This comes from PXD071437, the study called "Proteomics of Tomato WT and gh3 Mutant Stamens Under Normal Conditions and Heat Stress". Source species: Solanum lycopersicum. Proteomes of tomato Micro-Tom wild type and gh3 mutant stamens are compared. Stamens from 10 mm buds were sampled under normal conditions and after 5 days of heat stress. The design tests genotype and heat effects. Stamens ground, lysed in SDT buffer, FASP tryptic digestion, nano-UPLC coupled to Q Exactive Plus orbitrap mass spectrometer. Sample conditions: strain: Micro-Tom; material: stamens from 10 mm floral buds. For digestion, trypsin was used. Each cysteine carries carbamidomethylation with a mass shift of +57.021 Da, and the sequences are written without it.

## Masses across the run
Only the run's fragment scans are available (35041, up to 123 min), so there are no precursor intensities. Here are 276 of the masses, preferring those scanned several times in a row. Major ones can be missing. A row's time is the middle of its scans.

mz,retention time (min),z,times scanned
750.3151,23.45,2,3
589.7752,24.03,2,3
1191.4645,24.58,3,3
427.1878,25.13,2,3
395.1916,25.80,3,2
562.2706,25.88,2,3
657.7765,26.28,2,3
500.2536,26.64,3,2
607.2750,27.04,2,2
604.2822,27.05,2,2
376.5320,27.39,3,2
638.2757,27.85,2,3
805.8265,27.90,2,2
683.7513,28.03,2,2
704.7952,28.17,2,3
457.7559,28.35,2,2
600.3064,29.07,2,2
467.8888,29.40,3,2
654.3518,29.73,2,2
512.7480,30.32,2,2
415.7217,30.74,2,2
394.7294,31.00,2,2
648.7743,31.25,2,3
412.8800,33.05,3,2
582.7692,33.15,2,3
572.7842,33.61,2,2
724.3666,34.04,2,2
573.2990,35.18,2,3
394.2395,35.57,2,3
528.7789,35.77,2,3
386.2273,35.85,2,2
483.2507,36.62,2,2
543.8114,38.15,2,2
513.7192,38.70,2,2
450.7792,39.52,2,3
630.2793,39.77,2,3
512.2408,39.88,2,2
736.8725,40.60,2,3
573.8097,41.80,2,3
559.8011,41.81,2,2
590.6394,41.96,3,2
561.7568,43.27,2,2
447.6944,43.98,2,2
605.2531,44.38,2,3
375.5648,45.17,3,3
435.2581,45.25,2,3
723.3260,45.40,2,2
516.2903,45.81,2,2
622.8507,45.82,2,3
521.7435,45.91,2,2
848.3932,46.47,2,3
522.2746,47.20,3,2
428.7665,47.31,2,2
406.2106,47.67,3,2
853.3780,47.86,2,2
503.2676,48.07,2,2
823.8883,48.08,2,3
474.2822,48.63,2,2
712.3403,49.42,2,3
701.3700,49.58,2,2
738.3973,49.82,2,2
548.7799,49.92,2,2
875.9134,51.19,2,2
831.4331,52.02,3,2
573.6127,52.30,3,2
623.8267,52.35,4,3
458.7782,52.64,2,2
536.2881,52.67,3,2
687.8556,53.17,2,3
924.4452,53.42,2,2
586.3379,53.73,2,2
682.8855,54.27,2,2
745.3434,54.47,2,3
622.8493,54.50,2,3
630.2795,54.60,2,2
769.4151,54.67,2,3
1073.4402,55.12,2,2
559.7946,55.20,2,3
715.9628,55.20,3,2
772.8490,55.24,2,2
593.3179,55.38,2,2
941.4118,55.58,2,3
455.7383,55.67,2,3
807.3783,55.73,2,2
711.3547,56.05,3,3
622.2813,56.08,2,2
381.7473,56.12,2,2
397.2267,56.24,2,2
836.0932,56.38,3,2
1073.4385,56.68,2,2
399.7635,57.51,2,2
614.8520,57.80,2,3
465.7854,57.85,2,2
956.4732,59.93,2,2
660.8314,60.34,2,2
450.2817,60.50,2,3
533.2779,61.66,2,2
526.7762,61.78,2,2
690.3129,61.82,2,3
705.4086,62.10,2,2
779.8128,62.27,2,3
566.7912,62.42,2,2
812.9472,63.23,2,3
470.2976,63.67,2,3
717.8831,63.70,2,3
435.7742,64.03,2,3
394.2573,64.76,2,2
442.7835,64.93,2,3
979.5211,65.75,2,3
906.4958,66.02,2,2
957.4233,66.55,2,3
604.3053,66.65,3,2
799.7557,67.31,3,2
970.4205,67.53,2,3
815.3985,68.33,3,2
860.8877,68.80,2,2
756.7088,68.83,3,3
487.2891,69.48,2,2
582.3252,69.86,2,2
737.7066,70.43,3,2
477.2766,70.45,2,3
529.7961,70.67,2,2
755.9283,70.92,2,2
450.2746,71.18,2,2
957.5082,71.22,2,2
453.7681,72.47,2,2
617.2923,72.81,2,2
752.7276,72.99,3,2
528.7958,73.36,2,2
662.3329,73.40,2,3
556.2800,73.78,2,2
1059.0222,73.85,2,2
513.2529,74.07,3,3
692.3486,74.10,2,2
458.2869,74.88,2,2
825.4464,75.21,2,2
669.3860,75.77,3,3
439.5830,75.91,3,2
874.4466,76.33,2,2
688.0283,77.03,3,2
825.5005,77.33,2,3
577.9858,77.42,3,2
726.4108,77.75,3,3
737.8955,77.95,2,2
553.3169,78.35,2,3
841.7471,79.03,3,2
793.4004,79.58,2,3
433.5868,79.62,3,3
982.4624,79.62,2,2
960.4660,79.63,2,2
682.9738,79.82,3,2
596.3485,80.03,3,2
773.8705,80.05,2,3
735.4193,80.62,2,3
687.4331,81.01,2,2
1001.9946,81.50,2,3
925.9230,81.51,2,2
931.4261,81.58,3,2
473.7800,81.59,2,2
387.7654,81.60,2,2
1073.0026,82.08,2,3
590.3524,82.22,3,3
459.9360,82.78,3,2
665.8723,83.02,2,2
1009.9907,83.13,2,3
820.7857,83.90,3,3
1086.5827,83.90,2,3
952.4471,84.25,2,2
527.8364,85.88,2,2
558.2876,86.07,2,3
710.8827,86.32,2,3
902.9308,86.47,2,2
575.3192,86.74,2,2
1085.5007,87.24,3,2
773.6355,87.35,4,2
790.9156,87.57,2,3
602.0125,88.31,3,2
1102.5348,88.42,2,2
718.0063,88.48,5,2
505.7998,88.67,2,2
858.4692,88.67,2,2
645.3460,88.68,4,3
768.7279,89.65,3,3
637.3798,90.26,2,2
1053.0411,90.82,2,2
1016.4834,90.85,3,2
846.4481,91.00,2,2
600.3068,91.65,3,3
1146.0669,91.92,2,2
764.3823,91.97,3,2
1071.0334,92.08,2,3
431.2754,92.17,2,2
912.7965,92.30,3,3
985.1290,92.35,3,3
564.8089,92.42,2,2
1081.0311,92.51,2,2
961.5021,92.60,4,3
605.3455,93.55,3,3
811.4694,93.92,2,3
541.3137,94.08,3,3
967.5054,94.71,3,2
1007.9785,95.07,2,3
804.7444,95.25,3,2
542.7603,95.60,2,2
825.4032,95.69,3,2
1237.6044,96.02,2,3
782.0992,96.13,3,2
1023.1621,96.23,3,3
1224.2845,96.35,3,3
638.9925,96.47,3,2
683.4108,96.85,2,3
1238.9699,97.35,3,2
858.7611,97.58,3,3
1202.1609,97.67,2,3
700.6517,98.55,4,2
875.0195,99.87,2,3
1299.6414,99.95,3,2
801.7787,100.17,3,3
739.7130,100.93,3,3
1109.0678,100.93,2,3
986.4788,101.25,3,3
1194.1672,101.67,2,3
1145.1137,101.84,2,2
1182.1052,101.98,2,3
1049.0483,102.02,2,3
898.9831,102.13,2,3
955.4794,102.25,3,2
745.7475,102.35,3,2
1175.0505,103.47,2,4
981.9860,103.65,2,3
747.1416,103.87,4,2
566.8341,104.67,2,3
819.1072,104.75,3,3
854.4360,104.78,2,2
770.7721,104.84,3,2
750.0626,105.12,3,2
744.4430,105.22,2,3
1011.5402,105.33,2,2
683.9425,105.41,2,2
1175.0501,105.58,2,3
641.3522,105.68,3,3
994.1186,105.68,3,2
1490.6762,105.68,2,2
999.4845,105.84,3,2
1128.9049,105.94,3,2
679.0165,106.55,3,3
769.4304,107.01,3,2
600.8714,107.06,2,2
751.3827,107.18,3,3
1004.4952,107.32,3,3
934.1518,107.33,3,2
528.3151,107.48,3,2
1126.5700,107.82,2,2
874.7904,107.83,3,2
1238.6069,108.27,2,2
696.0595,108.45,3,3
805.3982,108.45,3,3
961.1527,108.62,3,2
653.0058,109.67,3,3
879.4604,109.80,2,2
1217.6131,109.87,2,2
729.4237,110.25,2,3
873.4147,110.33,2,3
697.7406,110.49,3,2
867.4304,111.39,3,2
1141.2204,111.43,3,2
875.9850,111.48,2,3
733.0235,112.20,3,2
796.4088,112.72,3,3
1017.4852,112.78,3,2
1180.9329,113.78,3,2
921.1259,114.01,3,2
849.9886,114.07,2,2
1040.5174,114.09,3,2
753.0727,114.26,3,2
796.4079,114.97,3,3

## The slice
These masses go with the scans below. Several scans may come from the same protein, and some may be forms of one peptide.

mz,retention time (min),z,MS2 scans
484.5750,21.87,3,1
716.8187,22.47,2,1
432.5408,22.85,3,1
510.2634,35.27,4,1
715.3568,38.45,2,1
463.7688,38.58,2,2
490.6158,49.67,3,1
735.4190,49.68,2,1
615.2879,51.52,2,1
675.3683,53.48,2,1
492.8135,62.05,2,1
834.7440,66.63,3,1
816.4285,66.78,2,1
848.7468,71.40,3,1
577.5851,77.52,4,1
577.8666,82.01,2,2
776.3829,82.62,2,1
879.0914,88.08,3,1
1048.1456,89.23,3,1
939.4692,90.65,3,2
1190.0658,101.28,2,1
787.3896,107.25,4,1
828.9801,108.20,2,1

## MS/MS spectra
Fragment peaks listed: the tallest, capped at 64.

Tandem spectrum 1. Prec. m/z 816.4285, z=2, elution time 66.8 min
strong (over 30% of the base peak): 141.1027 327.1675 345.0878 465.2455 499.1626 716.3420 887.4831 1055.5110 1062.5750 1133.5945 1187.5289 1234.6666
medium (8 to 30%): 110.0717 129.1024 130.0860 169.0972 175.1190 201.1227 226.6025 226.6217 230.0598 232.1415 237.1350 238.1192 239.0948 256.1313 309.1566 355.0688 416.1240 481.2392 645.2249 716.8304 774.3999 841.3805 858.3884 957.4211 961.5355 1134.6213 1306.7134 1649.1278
Top candidate: APSAATATGFFQVHVK (confidence 90%)
From: 2-oxoglutarate dehydrogenase, mitochondrial (LOC101259749, A0A3Q7HH10)
Peaks accounted for: y8 at 961.5355, y9 at 1062.5750, y10 at 1133.5945, y11 at 1234.6666, b2 at 169.0972, b3 at 256.1313, b4 at 327.1675, y1-H2O at 129.1024, y1-NH3 at 130.0860, y7-NH3 at 887.4831, b3-H2O at 238.1192, b4-H2O at 309.1566, b6-H2O at 481.2392, a2 at 141.1027, internal VH at 237.1350, imm(H) at 110.0717

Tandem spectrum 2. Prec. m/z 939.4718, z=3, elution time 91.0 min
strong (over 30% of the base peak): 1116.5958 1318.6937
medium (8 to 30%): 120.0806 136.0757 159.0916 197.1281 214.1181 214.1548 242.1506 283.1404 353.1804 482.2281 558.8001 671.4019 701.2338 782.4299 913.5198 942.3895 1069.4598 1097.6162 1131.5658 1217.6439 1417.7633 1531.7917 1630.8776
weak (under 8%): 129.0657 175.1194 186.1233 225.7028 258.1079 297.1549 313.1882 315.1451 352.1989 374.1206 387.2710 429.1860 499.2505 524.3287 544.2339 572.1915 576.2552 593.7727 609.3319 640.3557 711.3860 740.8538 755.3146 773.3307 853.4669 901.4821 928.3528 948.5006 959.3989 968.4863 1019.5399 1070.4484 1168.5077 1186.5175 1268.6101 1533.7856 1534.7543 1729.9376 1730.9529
Top candidate: QIQECNWQVVNVTTPANYFHVLR (confidence 99%)
From: 2-oxoglutarate dehydrogenase, mitochondrial (LOC101259749, A0A3Q7HH10)
Peaks accounted for: y1 at 175.1194, y3 at 387.2710, y4 at 524.3287, y5 at 671.4019, y7 at 948.5006, y8 at 1019.5399, y9 at 1116.5958, y9 2+ at 558.8001, y10 at 1217.6439, y10 2+ at 609.3319, y11 at 1318.6937, y12 at 1417.7633, y13 at 1531.7917, y14 at 1630.8776, y15 at 1729.9376, b2 at 242.1506, b4 at 499.2505, b6 at 773.3307, b7 at 959.3989, b9 at 1186.5175, b3-H2O at 352.1989, b3-NH3 at 353.1804, b4-NH3 at 482.2281, b6-H2O at 755.3146, b7-NH3 at 942.3895, b8-H2O at 1069.4598, b8-NH3 at 1070.4484, b9-H2O at 1168.5077, a2 at 214.1548, internal VN-CO at 186.1233, internal VN at 214.1181, internal QE at 258.1079, internal PAN at 283.1404, internal VVN at 313.1882, internal WQ at 315.1451, internal NWQ at 429.1860, imm(F) at 120.0806, imm(Y) at 136.0757, imm(W) at 159.0916, y15 M+1 at 1730.9529

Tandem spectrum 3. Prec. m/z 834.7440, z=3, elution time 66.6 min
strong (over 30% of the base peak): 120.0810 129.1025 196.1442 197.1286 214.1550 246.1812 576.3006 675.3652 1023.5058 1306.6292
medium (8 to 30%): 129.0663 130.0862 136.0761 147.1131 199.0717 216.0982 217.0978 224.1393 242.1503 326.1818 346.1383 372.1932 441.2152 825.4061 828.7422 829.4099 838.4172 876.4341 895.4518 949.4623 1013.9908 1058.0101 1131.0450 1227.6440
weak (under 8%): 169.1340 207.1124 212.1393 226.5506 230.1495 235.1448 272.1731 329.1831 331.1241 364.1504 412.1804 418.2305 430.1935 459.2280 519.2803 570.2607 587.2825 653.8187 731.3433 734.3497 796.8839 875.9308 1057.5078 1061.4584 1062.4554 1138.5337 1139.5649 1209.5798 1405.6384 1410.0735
Top candidate: QIFSEFTGGTKPADGAGYVGTGDVK (confidence 99%)
From: a variant or close relative of 2-oxoglutarate dehydrogenase, mitochondrial (LOC101259749, A0A3Q7HH10)
Peaks accounted for: y1 at 147.1131, y2 at 246.1812, y4 at 418.2305, y5 at 519.2803, y6 at 576.3006, y7 at 675.3652, y8 at 838.4172, y9 at 895.4518, y11 at 1023.5058, y12 at 1138.5337, y13 at 1209.5798, y14 at 1306.6292, y14 2+ at 653.8187, y18 2+ at 825.4061, y19 2+ at 875.9308, y20 2+ at 949.4623, y21 2+ at 1013.9908, y22 2+ at 1057.5078, y23 2+ at 1131.0450, b2 at 242.1503, y1-H2O at 129.1025, y1-NH3 at 130.0862, y7-H2O 2+ at 329.1831, b2-H2O at 224.1393, b3-NH3 at 372.1932, b4-NH3 at 459.2280, b5-H2O at 587.2825, b6-H2O at 734.3497, b14-H2O 2+ at 731.3433, a2 at 214.1550, precursor-H2O 3+ at 828.7422, internal GA at 129.0663, internal TK-H2O at 212.1393, internal TGG at 216.0982, internal TK at 230.1495, internal GTGD at 331.1241, internal FSE-H2O at 346.1383, internal FSE at 364.1504, internal PADGA at 412.1804, imm(F) at 120.0810, imm(Y) at 136.0761

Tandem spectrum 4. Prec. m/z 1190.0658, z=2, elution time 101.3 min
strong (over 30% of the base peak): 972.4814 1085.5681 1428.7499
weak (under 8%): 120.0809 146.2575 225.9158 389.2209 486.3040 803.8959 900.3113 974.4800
Top candidate: FLQMSDDNPFVIPEMEPTLR (confidence 90%)
From: 2-oxoglutarate dehydrogenase, mitochondrial (LOC101259749, A0A3Q7HH10)
Peaks accounted for: y4 at 486.3040, y8 at 972.4814, y9 at 1085.5681, y12 at 1428.7499, b3 at 389.2209, imm(F) at 120.0809

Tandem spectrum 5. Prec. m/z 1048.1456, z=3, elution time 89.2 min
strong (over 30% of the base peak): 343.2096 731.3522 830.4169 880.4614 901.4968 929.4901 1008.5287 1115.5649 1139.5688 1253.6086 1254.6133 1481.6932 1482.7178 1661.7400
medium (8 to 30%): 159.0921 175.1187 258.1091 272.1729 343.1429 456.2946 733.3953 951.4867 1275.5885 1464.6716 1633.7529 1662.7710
Top candidate: RYPNAEVVWCQEEPMNMGAFNYIAPR (confidence 99%)
From: 2-oxoglutarate dehydrogenase, mitochondrial (LOC101259749, A0A3Q7HH10)
Peaks accounted for: y1 at 175.1187, y2 at 272.1729, y3 at 343.2096, y4 at 456.2946, y6 at 733.3953, y7 at 880.4614, y9 at 1008.5287, y10 at 1139.5688, y11 at 1253.6086, y13 at 1481.6932, b6 at 731.3522, b7 at 830.4169, b8 at 929.4901, b9 at 1115.5649, b10 at 1275.5885, b13 at 1661.7400, y13-NH3 at 1464.6716, a13 at 1633.7529, internal QE at 258.1091, internal PMN at 343.1429, imm(W) at 159.0921, y11 M+1 at 1254.6133

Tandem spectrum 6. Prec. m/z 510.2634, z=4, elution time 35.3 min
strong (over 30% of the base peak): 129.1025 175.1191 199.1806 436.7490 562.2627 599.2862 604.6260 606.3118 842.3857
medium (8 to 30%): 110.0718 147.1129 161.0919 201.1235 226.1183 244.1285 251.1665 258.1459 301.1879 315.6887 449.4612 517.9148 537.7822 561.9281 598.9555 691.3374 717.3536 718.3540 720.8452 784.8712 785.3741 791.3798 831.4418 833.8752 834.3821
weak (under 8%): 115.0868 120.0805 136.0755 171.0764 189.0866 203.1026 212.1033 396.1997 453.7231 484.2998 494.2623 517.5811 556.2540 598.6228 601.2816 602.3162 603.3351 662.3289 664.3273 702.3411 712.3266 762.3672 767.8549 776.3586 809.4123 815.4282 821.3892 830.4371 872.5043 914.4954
Top candidate: LIKDQNDHSDLEEGIRR (confidence 99%)
From: 2-oxoglutarate dehydrogenase, mitochondrial (LOC101259749, A0A3Q7HH10)
Peaks accounted for: y1 at 175.1191, y4 2+ at 251.1665, y5 2+ at 315.6887, y7 at 872.5043, y7 2+ at 436.7490, y8 2+ at 494.2623, y9 2+ at 537.7822, y10 2+ at 606.3118, y12 2+ at 720.8452, y13 2+ at 784.8712, y14 2+ at 842.3857, y14 3+ at 561.9281, y15 3+ at 604.6260, y15 4+ at 453.7231, y4-NH3 at 484.2998, y12-NH3 2+ at 712.3266, y13-NH3 2+ at 776.3586, y14-NH3 2+ at 833.8752, b7-H2O at 809.4123, a2 at 199.1806, internal KD at 244.1285, imm(H) at 110.0718, y14 3+ M+1 at 562.2627, y13 2+ M+1 at 785.3741, y14-NH3 2+ M+1 at 834.3821

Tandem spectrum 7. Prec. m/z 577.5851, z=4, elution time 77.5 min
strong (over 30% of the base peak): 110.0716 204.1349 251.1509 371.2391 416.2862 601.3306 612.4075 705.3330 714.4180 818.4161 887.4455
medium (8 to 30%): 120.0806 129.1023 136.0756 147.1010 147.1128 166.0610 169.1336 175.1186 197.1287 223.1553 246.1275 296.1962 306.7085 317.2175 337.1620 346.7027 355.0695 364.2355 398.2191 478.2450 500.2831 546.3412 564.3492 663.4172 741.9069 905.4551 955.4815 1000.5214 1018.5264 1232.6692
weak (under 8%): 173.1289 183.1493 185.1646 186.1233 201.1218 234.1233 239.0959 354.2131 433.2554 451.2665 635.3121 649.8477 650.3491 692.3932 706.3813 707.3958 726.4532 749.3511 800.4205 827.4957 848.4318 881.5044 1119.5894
Top candidate: IHLSLVANPSHLEAVNPVVIGK (confidence 99%)
From: 2-oxoglutarate dehydrogenase, mitochondrial (LOC101259749, A0A3Q7HH10)
Peaks accounted for: y1 at 147.1128, y2 at 204.1349, y3 at 317.2175, y4 at 416.2862, y6 at 612.4075, y6 2+ at 306.7085, y7 at 726.4532, b2 at 251.1509, b3 at 364.2355, b4 at 451.2665, b5 at 564.3492, b6 at 663.4172, b13 2+ at 706.3813, b14 2+ at 741.9069, y1-H2O at 129.1023, y2-H2O at 186.1233, b4-H2O at 433.2554, b5-H2O at 546.3412, a2 at 223.1553, internal PVV at 296.1962, internal PSHLEA at 635.3121, imm(H) at 110.0716
Likely interfering peptide: IFHYGSISLITEPVR, charge 3, m/z 577.99; its peaks: y1 at 175.1186, y3 at 371.2391, b3 at 398.2191, y4 at 500.2831, y5 at 601.3306, b6 at 705.3330, y6 at 714.4180, b7 at 818.4161, y7 at 827.4957, b8 at 905.4551, b11 at 1232.6692

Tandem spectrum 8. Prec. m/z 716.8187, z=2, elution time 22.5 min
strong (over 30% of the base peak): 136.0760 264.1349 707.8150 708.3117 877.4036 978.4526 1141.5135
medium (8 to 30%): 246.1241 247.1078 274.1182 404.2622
Top candidate: QYYTNDEDRTK (confidence 90%)
From: 2-oxoglutarate dehydrogenase, mitochondrial (LOC101259749, A0A3Q7HH10)
Peaks accounted for: y3 at 404.2622, y7 at 877.4036, y8 at 978.4526, y9 at 1141.5135, b2-H2O at 274.1182, a2 at 264.1349, precursor-H2O 2+ at 707.8150, precursor-NH3 2+ at 708.3117, imm(Y) at 136.0760

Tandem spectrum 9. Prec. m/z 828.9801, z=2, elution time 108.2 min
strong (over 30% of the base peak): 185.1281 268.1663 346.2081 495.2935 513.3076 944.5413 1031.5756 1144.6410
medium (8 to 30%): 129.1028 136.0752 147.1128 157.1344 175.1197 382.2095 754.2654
Top candidate: AITAGVLSAISDLVAQK (confidence 90%)
From: Peroxisomal membrane protein PMP22 (LOC101248834, A0A3Q7F5X3)
Peaks accounted for: y1 at 147.1128, y3 at 346.2081, y9 at 944.5413, y10 at 1031.5756, b2 at 185.1281, b6 at 513.3076, y1-H2O at 129.1028, b3-H2O at 268.1663, b6-H2O at 495.2935, a2 at 157.1344

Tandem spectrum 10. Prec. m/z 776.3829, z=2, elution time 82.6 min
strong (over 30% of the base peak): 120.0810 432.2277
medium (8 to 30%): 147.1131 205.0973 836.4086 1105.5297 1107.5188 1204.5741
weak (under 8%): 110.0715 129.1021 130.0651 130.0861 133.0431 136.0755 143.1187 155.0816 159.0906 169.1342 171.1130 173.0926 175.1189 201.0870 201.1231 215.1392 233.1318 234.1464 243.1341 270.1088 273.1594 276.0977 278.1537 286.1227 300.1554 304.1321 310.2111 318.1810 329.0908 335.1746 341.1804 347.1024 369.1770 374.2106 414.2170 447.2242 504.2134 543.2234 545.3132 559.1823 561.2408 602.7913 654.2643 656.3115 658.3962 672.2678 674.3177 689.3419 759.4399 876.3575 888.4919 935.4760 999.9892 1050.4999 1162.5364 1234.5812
Top candidate: FGLEGCETLIPGMK (confidence 99%)
From: 2-oxoglutarate dehydrogenase, mitochondrial (LOC101259749, A0A3Q7HH10)
Peaks accounted for: y1 at 147.1131, y2 at 278.1537, y3 at 335.1746, y4 at 432.2277, y5 at 545.3132, y6 at 658.3962, y7 at 759.4399, y8 at 888.4919, y10 at 1105.5297, y11 at 1234.5812, b2 at 205.0973, b3 at 318.1810, b4 at 447.2242, y1-H2O at 129.1021, y1-NH3 at 130.0861, y4-H2O at 414.2170, b8-H2O at 876.3575, internal GL-CO at 143.1187, internal PG at 155.0816, internal GL at 171.1130, internal TL at 215.1392, internal LE at 243.1341, internal PGM at 286.1227, internal GLE at 300.1554, internal EGC-H2O at 329.0908, internal EGC at 347.1024, internal CETL at 504.2134, imm(F) at 120.0810, imm(C(cam)) at 133.0431

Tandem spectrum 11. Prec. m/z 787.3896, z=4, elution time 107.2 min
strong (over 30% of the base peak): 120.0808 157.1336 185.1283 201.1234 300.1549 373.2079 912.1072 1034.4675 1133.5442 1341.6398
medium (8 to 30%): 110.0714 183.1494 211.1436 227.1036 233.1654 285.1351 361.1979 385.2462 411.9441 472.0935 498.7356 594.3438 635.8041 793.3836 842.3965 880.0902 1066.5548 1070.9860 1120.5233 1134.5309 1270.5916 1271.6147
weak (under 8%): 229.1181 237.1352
Top candidate: ALDIPIFHVNGDDVEAVAHVCELAAEWR (confidence 90%)
From: 2-oxoglutarate dehydrogenase, mitochondrial (LOC101259749, A0A3Q7HH10)
Peaks accounted for: y2 at 361.1979, y6 2+ at 373.2079, y8 at 1034.4675, y9 at 1133.5442, y10 at 1270.5916, y10 2+ at 635.8041, y11 at 1341.6398, y19 2+ at 1070.9860, y20 2+ at 1120.5233, y24 3+ at 912.1072, b2 at 185.1283, b3 at 300.1549, a2 at 157.1336, internal IP-CO at 183.1494, internal LD-CO at 201.1234, internal IP at 211.1436, internal LD at 229.1181, internal HV at 237.1352, internal FH at 285.1351, internal PIFHV at 594.3438, imm(H) at 110.0714, imm(F) at 120.0808

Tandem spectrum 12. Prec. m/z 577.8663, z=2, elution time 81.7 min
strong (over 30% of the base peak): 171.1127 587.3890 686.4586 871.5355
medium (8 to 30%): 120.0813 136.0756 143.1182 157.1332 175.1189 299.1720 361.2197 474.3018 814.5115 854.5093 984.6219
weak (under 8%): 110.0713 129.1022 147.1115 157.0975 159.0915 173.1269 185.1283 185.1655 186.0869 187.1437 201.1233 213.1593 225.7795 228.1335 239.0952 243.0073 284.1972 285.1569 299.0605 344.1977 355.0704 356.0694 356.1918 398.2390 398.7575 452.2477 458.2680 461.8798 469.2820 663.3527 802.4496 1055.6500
Top candidate: VAIGQVLLSVR (confidence 99%)
From: 60S ribosomal protein L10 (ACI29, Q3SC85)
Peaks accounted for: y1 at 175.1189, y3 at 361.2197, y4 at 474.3018, y5 at 587.3890, y6 at 686.4586, y7 at 814.5115, y8 at 871.5355, y9 at 984.6219, y10 at 1055.6500, b2 at 171.1127, b3 at 284.1972, b5 at 469.2820, y3-NH3 at 344.1977, y7-H2O 2+ at 398.7575, y8-NH3 at 854.5093, b5-NH3 at 452.2477, a2 at 143.1182, internal AI-CO at 157.1332, internal LS-CO at 173.1269, internal AI at 185.1283, internal VL-CO at 185.1655, internal GQ at 186.0869, internal LS at 201.1233, internal VL at 213.1593, internal QV at 228.1335, internal GQV at 285.1569, internal IGQ at 299.1720, internal IGQV at 398.2390

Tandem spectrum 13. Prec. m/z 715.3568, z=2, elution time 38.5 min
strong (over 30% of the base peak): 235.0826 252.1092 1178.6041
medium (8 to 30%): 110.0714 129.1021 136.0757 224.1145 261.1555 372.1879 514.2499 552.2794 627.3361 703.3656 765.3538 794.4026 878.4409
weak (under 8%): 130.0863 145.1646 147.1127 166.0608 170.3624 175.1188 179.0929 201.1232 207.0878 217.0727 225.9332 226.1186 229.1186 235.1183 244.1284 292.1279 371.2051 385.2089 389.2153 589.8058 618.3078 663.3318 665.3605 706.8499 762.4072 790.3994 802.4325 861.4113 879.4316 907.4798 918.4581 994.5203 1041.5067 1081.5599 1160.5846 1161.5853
Top candidate: NHPSSLEIYQNK (confidence 99%)
From: 2-oxoglutarate dehydrogenase, mitochondrial (LOC101259749, A0A3Q7HH10)
Peaks accounted for: y1 at 147.1127, y2 at 261.1555, y3 at 389.2153, y4 at 552.2794, y5 at 665.3605, y6 at 794.4026, y7 at 907.4798, y8 at 994.5203, y9 at 1081.5599, y10 at 1178.6041, y10 2+ at 589.8058, b2 at 252.1092, b7 at 765.3538, b8 at 878.4409, b9 at 1041.5067, y1-H2O at 129.1021, y1-NH3 at 130.0863, y2-NH3 at 244.1284, y3-H2O at 371.2051, y3-NH3 at 372.1879, y10-H2O at 1160.5846, y10-NH3 at 1161.5853, b2-NH3 at 235.0826, b8-NH3 at 861.4113, a2 at 224.1145, precursor-NH3 2+ at 706.8499, internal SL at 201.1232, internal HP at 235.1183, internal YQ at 292.1279, internal PSSL at 385.2089, internal PSSLE at 514.2499, internal PSSLEI at 627.3361, imm(H) at 110.0714, imm(Y) at 136.0757

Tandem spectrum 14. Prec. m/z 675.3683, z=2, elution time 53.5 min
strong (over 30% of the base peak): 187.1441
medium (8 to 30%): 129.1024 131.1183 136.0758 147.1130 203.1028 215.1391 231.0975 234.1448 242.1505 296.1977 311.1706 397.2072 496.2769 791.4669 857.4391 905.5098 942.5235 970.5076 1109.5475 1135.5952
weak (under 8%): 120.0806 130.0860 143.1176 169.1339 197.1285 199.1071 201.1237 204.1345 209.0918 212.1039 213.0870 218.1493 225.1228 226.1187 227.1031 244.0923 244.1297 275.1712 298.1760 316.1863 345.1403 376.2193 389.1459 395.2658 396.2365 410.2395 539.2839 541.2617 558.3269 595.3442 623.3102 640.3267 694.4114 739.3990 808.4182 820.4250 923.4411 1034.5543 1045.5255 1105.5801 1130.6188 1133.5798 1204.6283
Top candidate: TITENPVVVYSK (confidence 99%)
From: Glutaredoxin domain-containing protein (LOC101265835, A0A3Q7H1V8)
Peaks accounted for: y1 at 147.1130, y2 at 234.1448, y3 at 397.2072, y4 at 496.2769, y5 at 595.3442, y6 at 694.4114, y7 at 791.4669, y7 2+ at 396.2365, y8 at 905.5098, y9 at 1034.5543, y10 at 1135.5952, b2 at 215.1391, b3 at 316.1863, y1-H2O at 129.1024, y1-NH3 at 130.0860, b2-H2O at 197.1285, b3-H2O at 298.1760, b5-H2O at 541.2617, a2 at 187.1441, internal TE-CO at 203.1028, internal NP at 212.1039, internal TE-H2O at 213.0870, internal TE at 231.0975, internal EN at 244.0923, internal PVV at 296.1977, internal NPV at 311.1706, internal TEN at 345.1403, internal PVVV at 395.2658, internal NPVV at 410.2395, internal PVVVY at 558.3269, imm(Y) at 136.0758

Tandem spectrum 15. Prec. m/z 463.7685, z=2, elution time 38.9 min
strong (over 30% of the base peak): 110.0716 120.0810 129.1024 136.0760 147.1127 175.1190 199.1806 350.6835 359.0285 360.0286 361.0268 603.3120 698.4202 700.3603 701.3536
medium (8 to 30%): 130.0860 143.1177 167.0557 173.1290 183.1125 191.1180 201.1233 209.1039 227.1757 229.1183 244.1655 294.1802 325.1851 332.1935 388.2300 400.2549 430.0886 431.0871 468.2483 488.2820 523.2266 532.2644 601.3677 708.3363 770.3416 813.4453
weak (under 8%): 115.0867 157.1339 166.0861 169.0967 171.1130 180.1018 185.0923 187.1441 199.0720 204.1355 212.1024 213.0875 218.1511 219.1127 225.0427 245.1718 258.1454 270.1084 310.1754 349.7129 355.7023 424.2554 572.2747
Top candidate: ILPDGVNAK (confidence 99%)
From: a variant or close relative of 60S ribosomal protein L10 (ACI29, Q3SC85)
Peaks accounted for: y1 at 147.1127, y2 at 218.1511, y3 at 332.1935, y5 at 488.2820, y6 at 603.3120, y7 at 700.3603, y7 2+ at 350.6835, y8 at 813.4453, b2 at 227.1757, y1-H2O at 129.1024, y1-NH3 at 130.0860, y2-NH3 at 201.1233, a2 at 199.1806, internal PDG at 270.1084

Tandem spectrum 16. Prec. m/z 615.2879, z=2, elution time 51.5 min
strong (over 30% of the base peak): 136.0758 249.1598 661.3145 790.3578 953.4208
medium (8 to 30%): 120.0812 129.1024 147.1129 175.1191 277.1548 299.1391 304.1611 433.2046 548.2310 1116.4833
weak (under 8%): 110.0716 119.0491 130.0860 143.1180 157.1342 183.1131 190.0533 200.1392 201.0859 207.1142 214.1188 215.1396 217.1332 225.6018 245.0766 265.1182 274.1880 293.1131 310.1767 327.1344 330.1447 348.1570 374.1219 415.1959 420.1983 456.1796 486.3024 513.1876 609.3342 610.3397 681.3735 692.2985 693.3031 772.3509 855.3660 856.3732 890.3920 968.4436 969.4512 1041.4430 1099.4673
Top candidate: IYYELDEER (confidence 99%)
From: 2-oxoglutarate dehydrogenase, mitochondrial (LOC101259749, A0A3Q7HH10)
Peaks accounted for: y1 at 175.1191, y2 at 304.1611, y3 at 433.2046, y4 at 548.2310, y5 at 661.3145, y6 at 790.3578, y7 at 953.4208, y8 at 1116.4833, b2 at 277.1548, y3-H2O at 415.1959, y6-H2O at 772.3509, y8-NH3 at 1099.4673, a2 at 249.1598, internal DE at 245.0766, internal YE-CO at 265.1182, internal YE at 293.1131, internal YY-CO at 299.1391, internal YY at 327.1344, internal DEE at 374.1219, internal YYE at 456.1796, imm(Y) at 136.0758

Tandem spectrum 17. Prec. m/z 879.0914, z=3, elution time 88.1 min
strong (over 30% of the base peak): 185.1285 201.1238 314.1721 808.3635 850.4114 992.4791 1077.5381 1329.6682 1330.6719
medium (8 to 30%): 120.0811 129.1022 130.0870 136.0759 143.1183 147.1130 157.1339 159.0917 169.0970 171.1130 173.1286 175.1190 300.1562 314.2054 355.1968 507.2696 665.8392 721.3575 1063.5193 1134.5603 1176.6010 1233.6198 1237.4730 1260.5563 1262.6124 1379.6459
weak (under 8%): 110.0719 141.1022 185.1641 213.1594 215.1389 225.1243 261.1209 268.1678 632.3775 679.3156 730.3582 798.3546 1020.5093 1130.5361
Top candidate: no peptide assigned

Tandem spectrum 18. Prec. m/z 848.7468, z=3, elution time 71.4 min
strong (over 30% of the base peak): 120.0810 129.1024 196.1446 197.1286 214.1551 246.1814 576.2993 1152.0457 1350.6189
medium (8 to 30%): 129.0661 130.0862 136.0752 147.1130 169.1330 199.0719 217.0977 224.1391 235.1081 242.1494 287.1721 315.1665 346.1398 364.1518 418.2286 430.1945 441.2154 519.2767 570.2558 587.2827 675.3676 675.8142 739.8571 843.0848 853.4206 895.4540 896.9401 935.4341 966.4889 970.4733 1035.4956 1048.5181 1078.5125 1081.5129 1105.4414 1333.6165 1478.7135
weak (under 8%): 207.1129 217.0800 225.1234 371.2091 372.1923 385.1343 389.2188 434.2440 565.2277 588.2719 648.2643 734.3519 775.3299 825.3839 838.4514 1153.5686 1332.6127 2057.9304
Top candidate: QIFSEFSGGIKPGDDAGYVGTGDVK (confidence 99%)
From: 2-oxoglutarate dehydrogenase, mitochondrial (LOC101259749, A0A3Q7HH10)
Peaks accounted for: y1 at 147.1130, y2 at 246.1814, y4 at 418.2286, y5 at 519.2767, y6 at 576.2993, y7 at 675.3676, y9 at 895.4540, y10 at 966.4889, y11 at 1081.5129, y14 at 1350.6189, y14 2+ at 675.8142, y15 at 1478.7135, y15 2+ at 739.8571, y18 2+ at 853.4206, y19 2+ at 896.9401, y20 2+ at 970.4733, y22 2+ at 1078.5125, y23 2+ at 1152.0457, b2 at 242.1494, b3 at 389.2188, b18 2+ at 935.4341, y1-H2O at 129.1024, y1-NH3 at 130.0862, y14-H2O at 1332.6127, b2-H2O at 224.1391, b2-NH3 at 225.1234, b3-H2O at 371.2091, b3-NH3 at 372.1923, b5-H2O at 587.2827, b5-NH3 at 588.2719, b6-H2O at 734.3519, b10-H2O at 1048.5181, a2 at 214.1551, internal AG at 129.0661, internal SE-H2O at 199.0719, internal FS-CO at 207.1129, internal SE at 217.0800, internal FS-H2O at 217.0977, internal FS at 235.1081, internal SGGI at 315.1665, internal FSE-H2O at 346.1398, internal FSE at 364.1518, internal PGDD at 385.1343, imm(F) at 120.0810, imm(Y) at 136.0752

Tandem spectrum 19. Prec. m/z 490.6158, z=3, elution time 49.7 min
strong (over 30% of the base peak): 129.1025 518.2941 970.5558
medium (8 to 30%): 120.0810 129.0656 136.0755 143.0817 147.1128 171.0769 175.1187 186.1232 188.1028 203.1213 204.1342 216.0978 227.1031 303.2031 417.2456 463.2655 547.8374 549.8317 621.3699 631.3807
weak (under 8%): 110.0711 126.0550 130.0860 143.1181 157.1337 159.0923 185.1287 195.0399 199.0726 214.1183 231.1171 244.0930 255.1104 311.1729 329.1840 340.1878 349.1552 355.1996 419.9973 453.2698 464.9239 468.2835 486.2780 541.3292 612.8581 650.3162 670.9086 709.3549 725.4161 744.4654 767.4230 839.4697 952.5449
Top candidate: NTGVKPEILTNVGK (confidence 99%)
From: 2-oxoglutarate dehydrogenase, mitochondrial (LOC101259749, A0A3Q7HH10)
Peaks accounted for: y1 at 147.1128, y2 at 204.1342, y3 at 303.2031, y4 at 417.2456, y5 at 518.2941, y6 at 631.3807, y7 at 744.4654, y9 at 970.5558, y10 2+ at 549.8317, b2 at 216.0978, b8 at 839.4697, b9 at 952.5449, y1-H2O at 129.1025, y1-NH3 at 130.0860, y2-H2O at 186.1232, b2-NH3 at 199.0726, b3-H2O at 255.1104, b7-NH3 at 709.3549, a2 at 188.1028, internal NV at 214.1183, internal PE at 227.1031, internal LTN-H2O at 311.1729, internal LTN at 329.1840, internal PEI at 340.1878, internal KPE at 355.1996, internal PEIL at 453.2698, internal KPEI at 468.2835

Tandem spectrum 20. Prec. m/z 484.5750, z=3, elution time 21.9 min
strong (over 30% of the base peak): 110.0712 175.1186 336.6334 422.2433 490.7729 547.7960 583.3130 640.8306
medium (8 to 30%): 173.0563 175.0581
Top candidate: DGNANHAQEALRR (confidence 99%)
From: 60S ribosomal protein L10 (ACI29, Q3SC85)
Peaks accounted for: y1 at 175.1186, y7 2+ at 422.2433, y8 2+ at 490.7729, y9 2+ at 547.7960, y10 2+ at 583.3130, b2 at 173.0563, imm(H) at 110.0712

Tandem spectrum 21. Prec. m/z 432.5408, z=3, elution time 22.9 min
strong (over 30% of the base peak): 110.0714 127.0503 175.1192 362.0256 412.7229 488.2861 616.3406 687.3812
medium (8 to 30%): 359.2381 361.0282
Top candidate: DGNANHAQEALR (confidence 99%)
From: 60S ribosomal protein L10 (ACI29, Q3SC85)
Peaks accounted for: y1 at 175.1192, y3 at 359.2381, y4 at 488.2861, y5 at 616.3406, y6 at 687.3812, y7 2+ at 412.7229, imm(H) at 110.0714

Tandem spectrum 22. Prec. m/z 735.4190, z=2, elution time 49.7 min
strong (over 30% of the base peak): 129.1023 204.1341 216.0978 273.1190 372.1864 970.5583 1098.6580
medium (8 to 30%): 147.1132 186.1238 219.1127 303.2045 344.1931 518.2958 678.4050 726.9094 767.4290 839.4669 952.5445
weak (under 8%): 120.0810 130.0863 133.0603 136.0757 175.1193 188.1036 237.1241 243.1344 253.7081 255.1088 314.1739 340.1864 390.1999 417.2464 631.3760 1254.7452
Same neutral mass as scan 19, in a different charge state and at about the same time. Recurring here: scan 19's b9, y1, y2, y3, y4, y5, y6 and y9.
Top candidate: NTGVKPEILTNVGK (confidence 99%)
From: 2-oxoglutarate dehydrogenase, mitochondrial (LOC101259749, A0A3Q7HH10)
Peaks accounted for: y1 at 147.1132, y2 at 204.1341, y3 at 303.2045, y4 at 417.2464, y5 at 518.2958, y6 at 631.3760, y9 at 970.5583, y10 at 1098.6580, y12 at 1254.7452, y13 2+ at 678.4050, b2 at 216.0978, b3 at 273.1190, b4 at 372.1864, b8 at 839.4669, b9 at 952.5445, y1-H2O at 129.1023, y1-NH3 at 130.0863, y2-H2O at 186.1238, b3-H2O at 255.1088, a2 at 188.1036, a4 at 344.1931, precursor-NH3 2+ at 726.9094, internal EI at 243.1344, internal PEI at 340.1864

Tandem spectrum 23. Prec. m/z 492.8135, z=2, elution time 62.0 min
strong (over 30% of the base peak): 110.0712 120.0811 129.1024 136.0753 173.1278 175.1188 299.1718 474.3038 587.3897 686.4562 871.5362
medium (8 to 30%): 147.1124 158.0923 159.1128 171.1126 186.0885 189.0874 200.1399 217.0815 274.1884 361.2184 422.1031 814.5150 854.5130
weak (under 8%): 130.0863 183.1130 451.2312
Against scan 12, the neutral mass is about 170.11 Da lighter. Shared peaks include scan 12's y1, y3, y4, y5, y6, y7 and y8. Moved by the same mass: scan 12's b5 to 299.1718 (b3 here).
Top candidate: IGQVLLSVR (confidence 99%)
From: 60S ribosomal protein L10 (ACI29, Q3SC85)
Peaks accounted for: y1 at 175.1188, y2 at 274.1884, y3 at 361.2184, y4 at 474.3038, y5 at 587.3897, y6 at 686.4562, y7 at 814.5150, y8 at 871.5362, b2 at 171.1126, b3 at 299.1718, y1-NH3 at 158.0923, y8-NH3 at 854.5130, internal GQ at 186.0885

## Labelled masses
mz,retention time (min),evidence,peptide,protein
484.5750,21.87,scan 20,DGNANHAQEALRR,ACI29
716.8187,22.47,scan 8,QYYTNDEDRTK,"2-oxoglutarate dehydrogenase, mitochondrial (A0A3Q7HH10)"
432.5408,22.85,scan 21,DGNANHAQEALR,ACI29
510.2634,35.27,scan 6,LIKDQNDHSDLEEGIRR,"2-oxoglutarate dehydrogenase, mitochondrial (A0A3Q7HH10)"
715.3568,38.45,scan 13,NHPSSLEIYQNK,"2-oxoglutarate dehydrogenase, mitochondrial (A0A3Q7HH10)"
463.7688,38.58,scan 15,ILPDGVNAK,a variant or close relative of ACI29
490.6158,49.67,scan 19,NTGVKPEILTNVGK,"2-oxoglutarate dehydrogenase, mitochondrial (A0A3Q7HH10)"
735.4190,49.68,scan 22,NTGVKPEILTNVGK,"2-oxoglutarate dehydrogenase, mitochondrial (A0A3Q7HH10)"
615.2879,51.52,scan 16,IYYELDEER,"2-oxoglutarate dehydrogenase, mitochondrial (A0A3Q7HH10)"
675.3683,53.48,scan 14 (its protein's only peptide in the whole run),TITENPVVVYSK,Glutaredoxin domain-containing protein (A0A3Q7H1V8) (rests on one peptide)
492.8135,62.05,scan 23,IGQVLLSVR,ACI29
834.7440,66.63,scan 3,QIFSEFTGGTKPADGAGYVGTGDVK,"a variant or close relative of 2-oxoglutarate dehydrogenase, mitochondrial (A0A3Q7HH10)"
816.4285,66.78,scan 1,APSAATATGFFQVHVK,"2-oxoglutarate dehydrogenase, mitochondrial (A0A3Q7HH10)"
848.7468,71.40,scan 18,QIFSEFSGGIKPGDDAGYVGTGDVK,"2-oxoglutarate dehydrogenase, mitochondrial (A0A3Q7HH10)"
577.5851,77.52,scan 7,IHLSLVANPSHLEAVNPVVIGK,"2-oxoglutarate dehydrogenase, mitochondrial (A0A3Q7HH10)"
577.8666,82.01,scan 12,VAIGQVLLSVR,ACI29
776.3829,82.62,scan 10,FGLEGCETLIPGMK,"2-oxoglutarate dehydrogenase, mitochondrial (A0A3Q7HH10)"
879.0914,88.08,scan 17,not assigned,-
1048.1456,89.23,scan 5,RYPNAEVVWCQEEPMNMGAFNYIAPR,"2-oxoglutarate dehydrogenase, mitochondrial (A0A3Q7HH10)"
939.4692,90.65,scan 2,QIQECNWQVVNVTTPANYFHVLR,"2-oxoglutarate dehydrogenase, mitochondrial (A0A3Q7HH10)"
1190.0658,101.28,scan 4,FLQMSDDNPFVIPEMEPTLR,"2-oxoglutarate dehydrogenase, mitochondrial (A0A3Q7HH10)"
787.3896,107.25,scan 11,ALDIPIFHVNGDDVEAVAHVCELAAEWR,"2-oxoglutarate dehydrogenase, mitochondrial (A0A3Q7HH10)"
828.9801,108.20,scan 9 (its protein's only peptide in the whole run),AITAGVLSAISDLVAQK,Peroxisomal membrane protein PMP22 (A0A3Q7F5X3) (rests on one peptide)

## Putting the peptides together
- Scans 1, 2, 3, 4, 5, 6, 7, 8, 10, 11, 13, 16, 18, 19 and 22: 14 peptides of 2-oxoglutarate dehydrogenase, mitochondrial (LOC101259749, A0A3Q7HH10) or of its close relatives.
- Scans 12, 15, 20, 21 and 23: 5 peptides of 60S ribosomal protein L10 (ACI29, Q3SC85) or of its close relatives.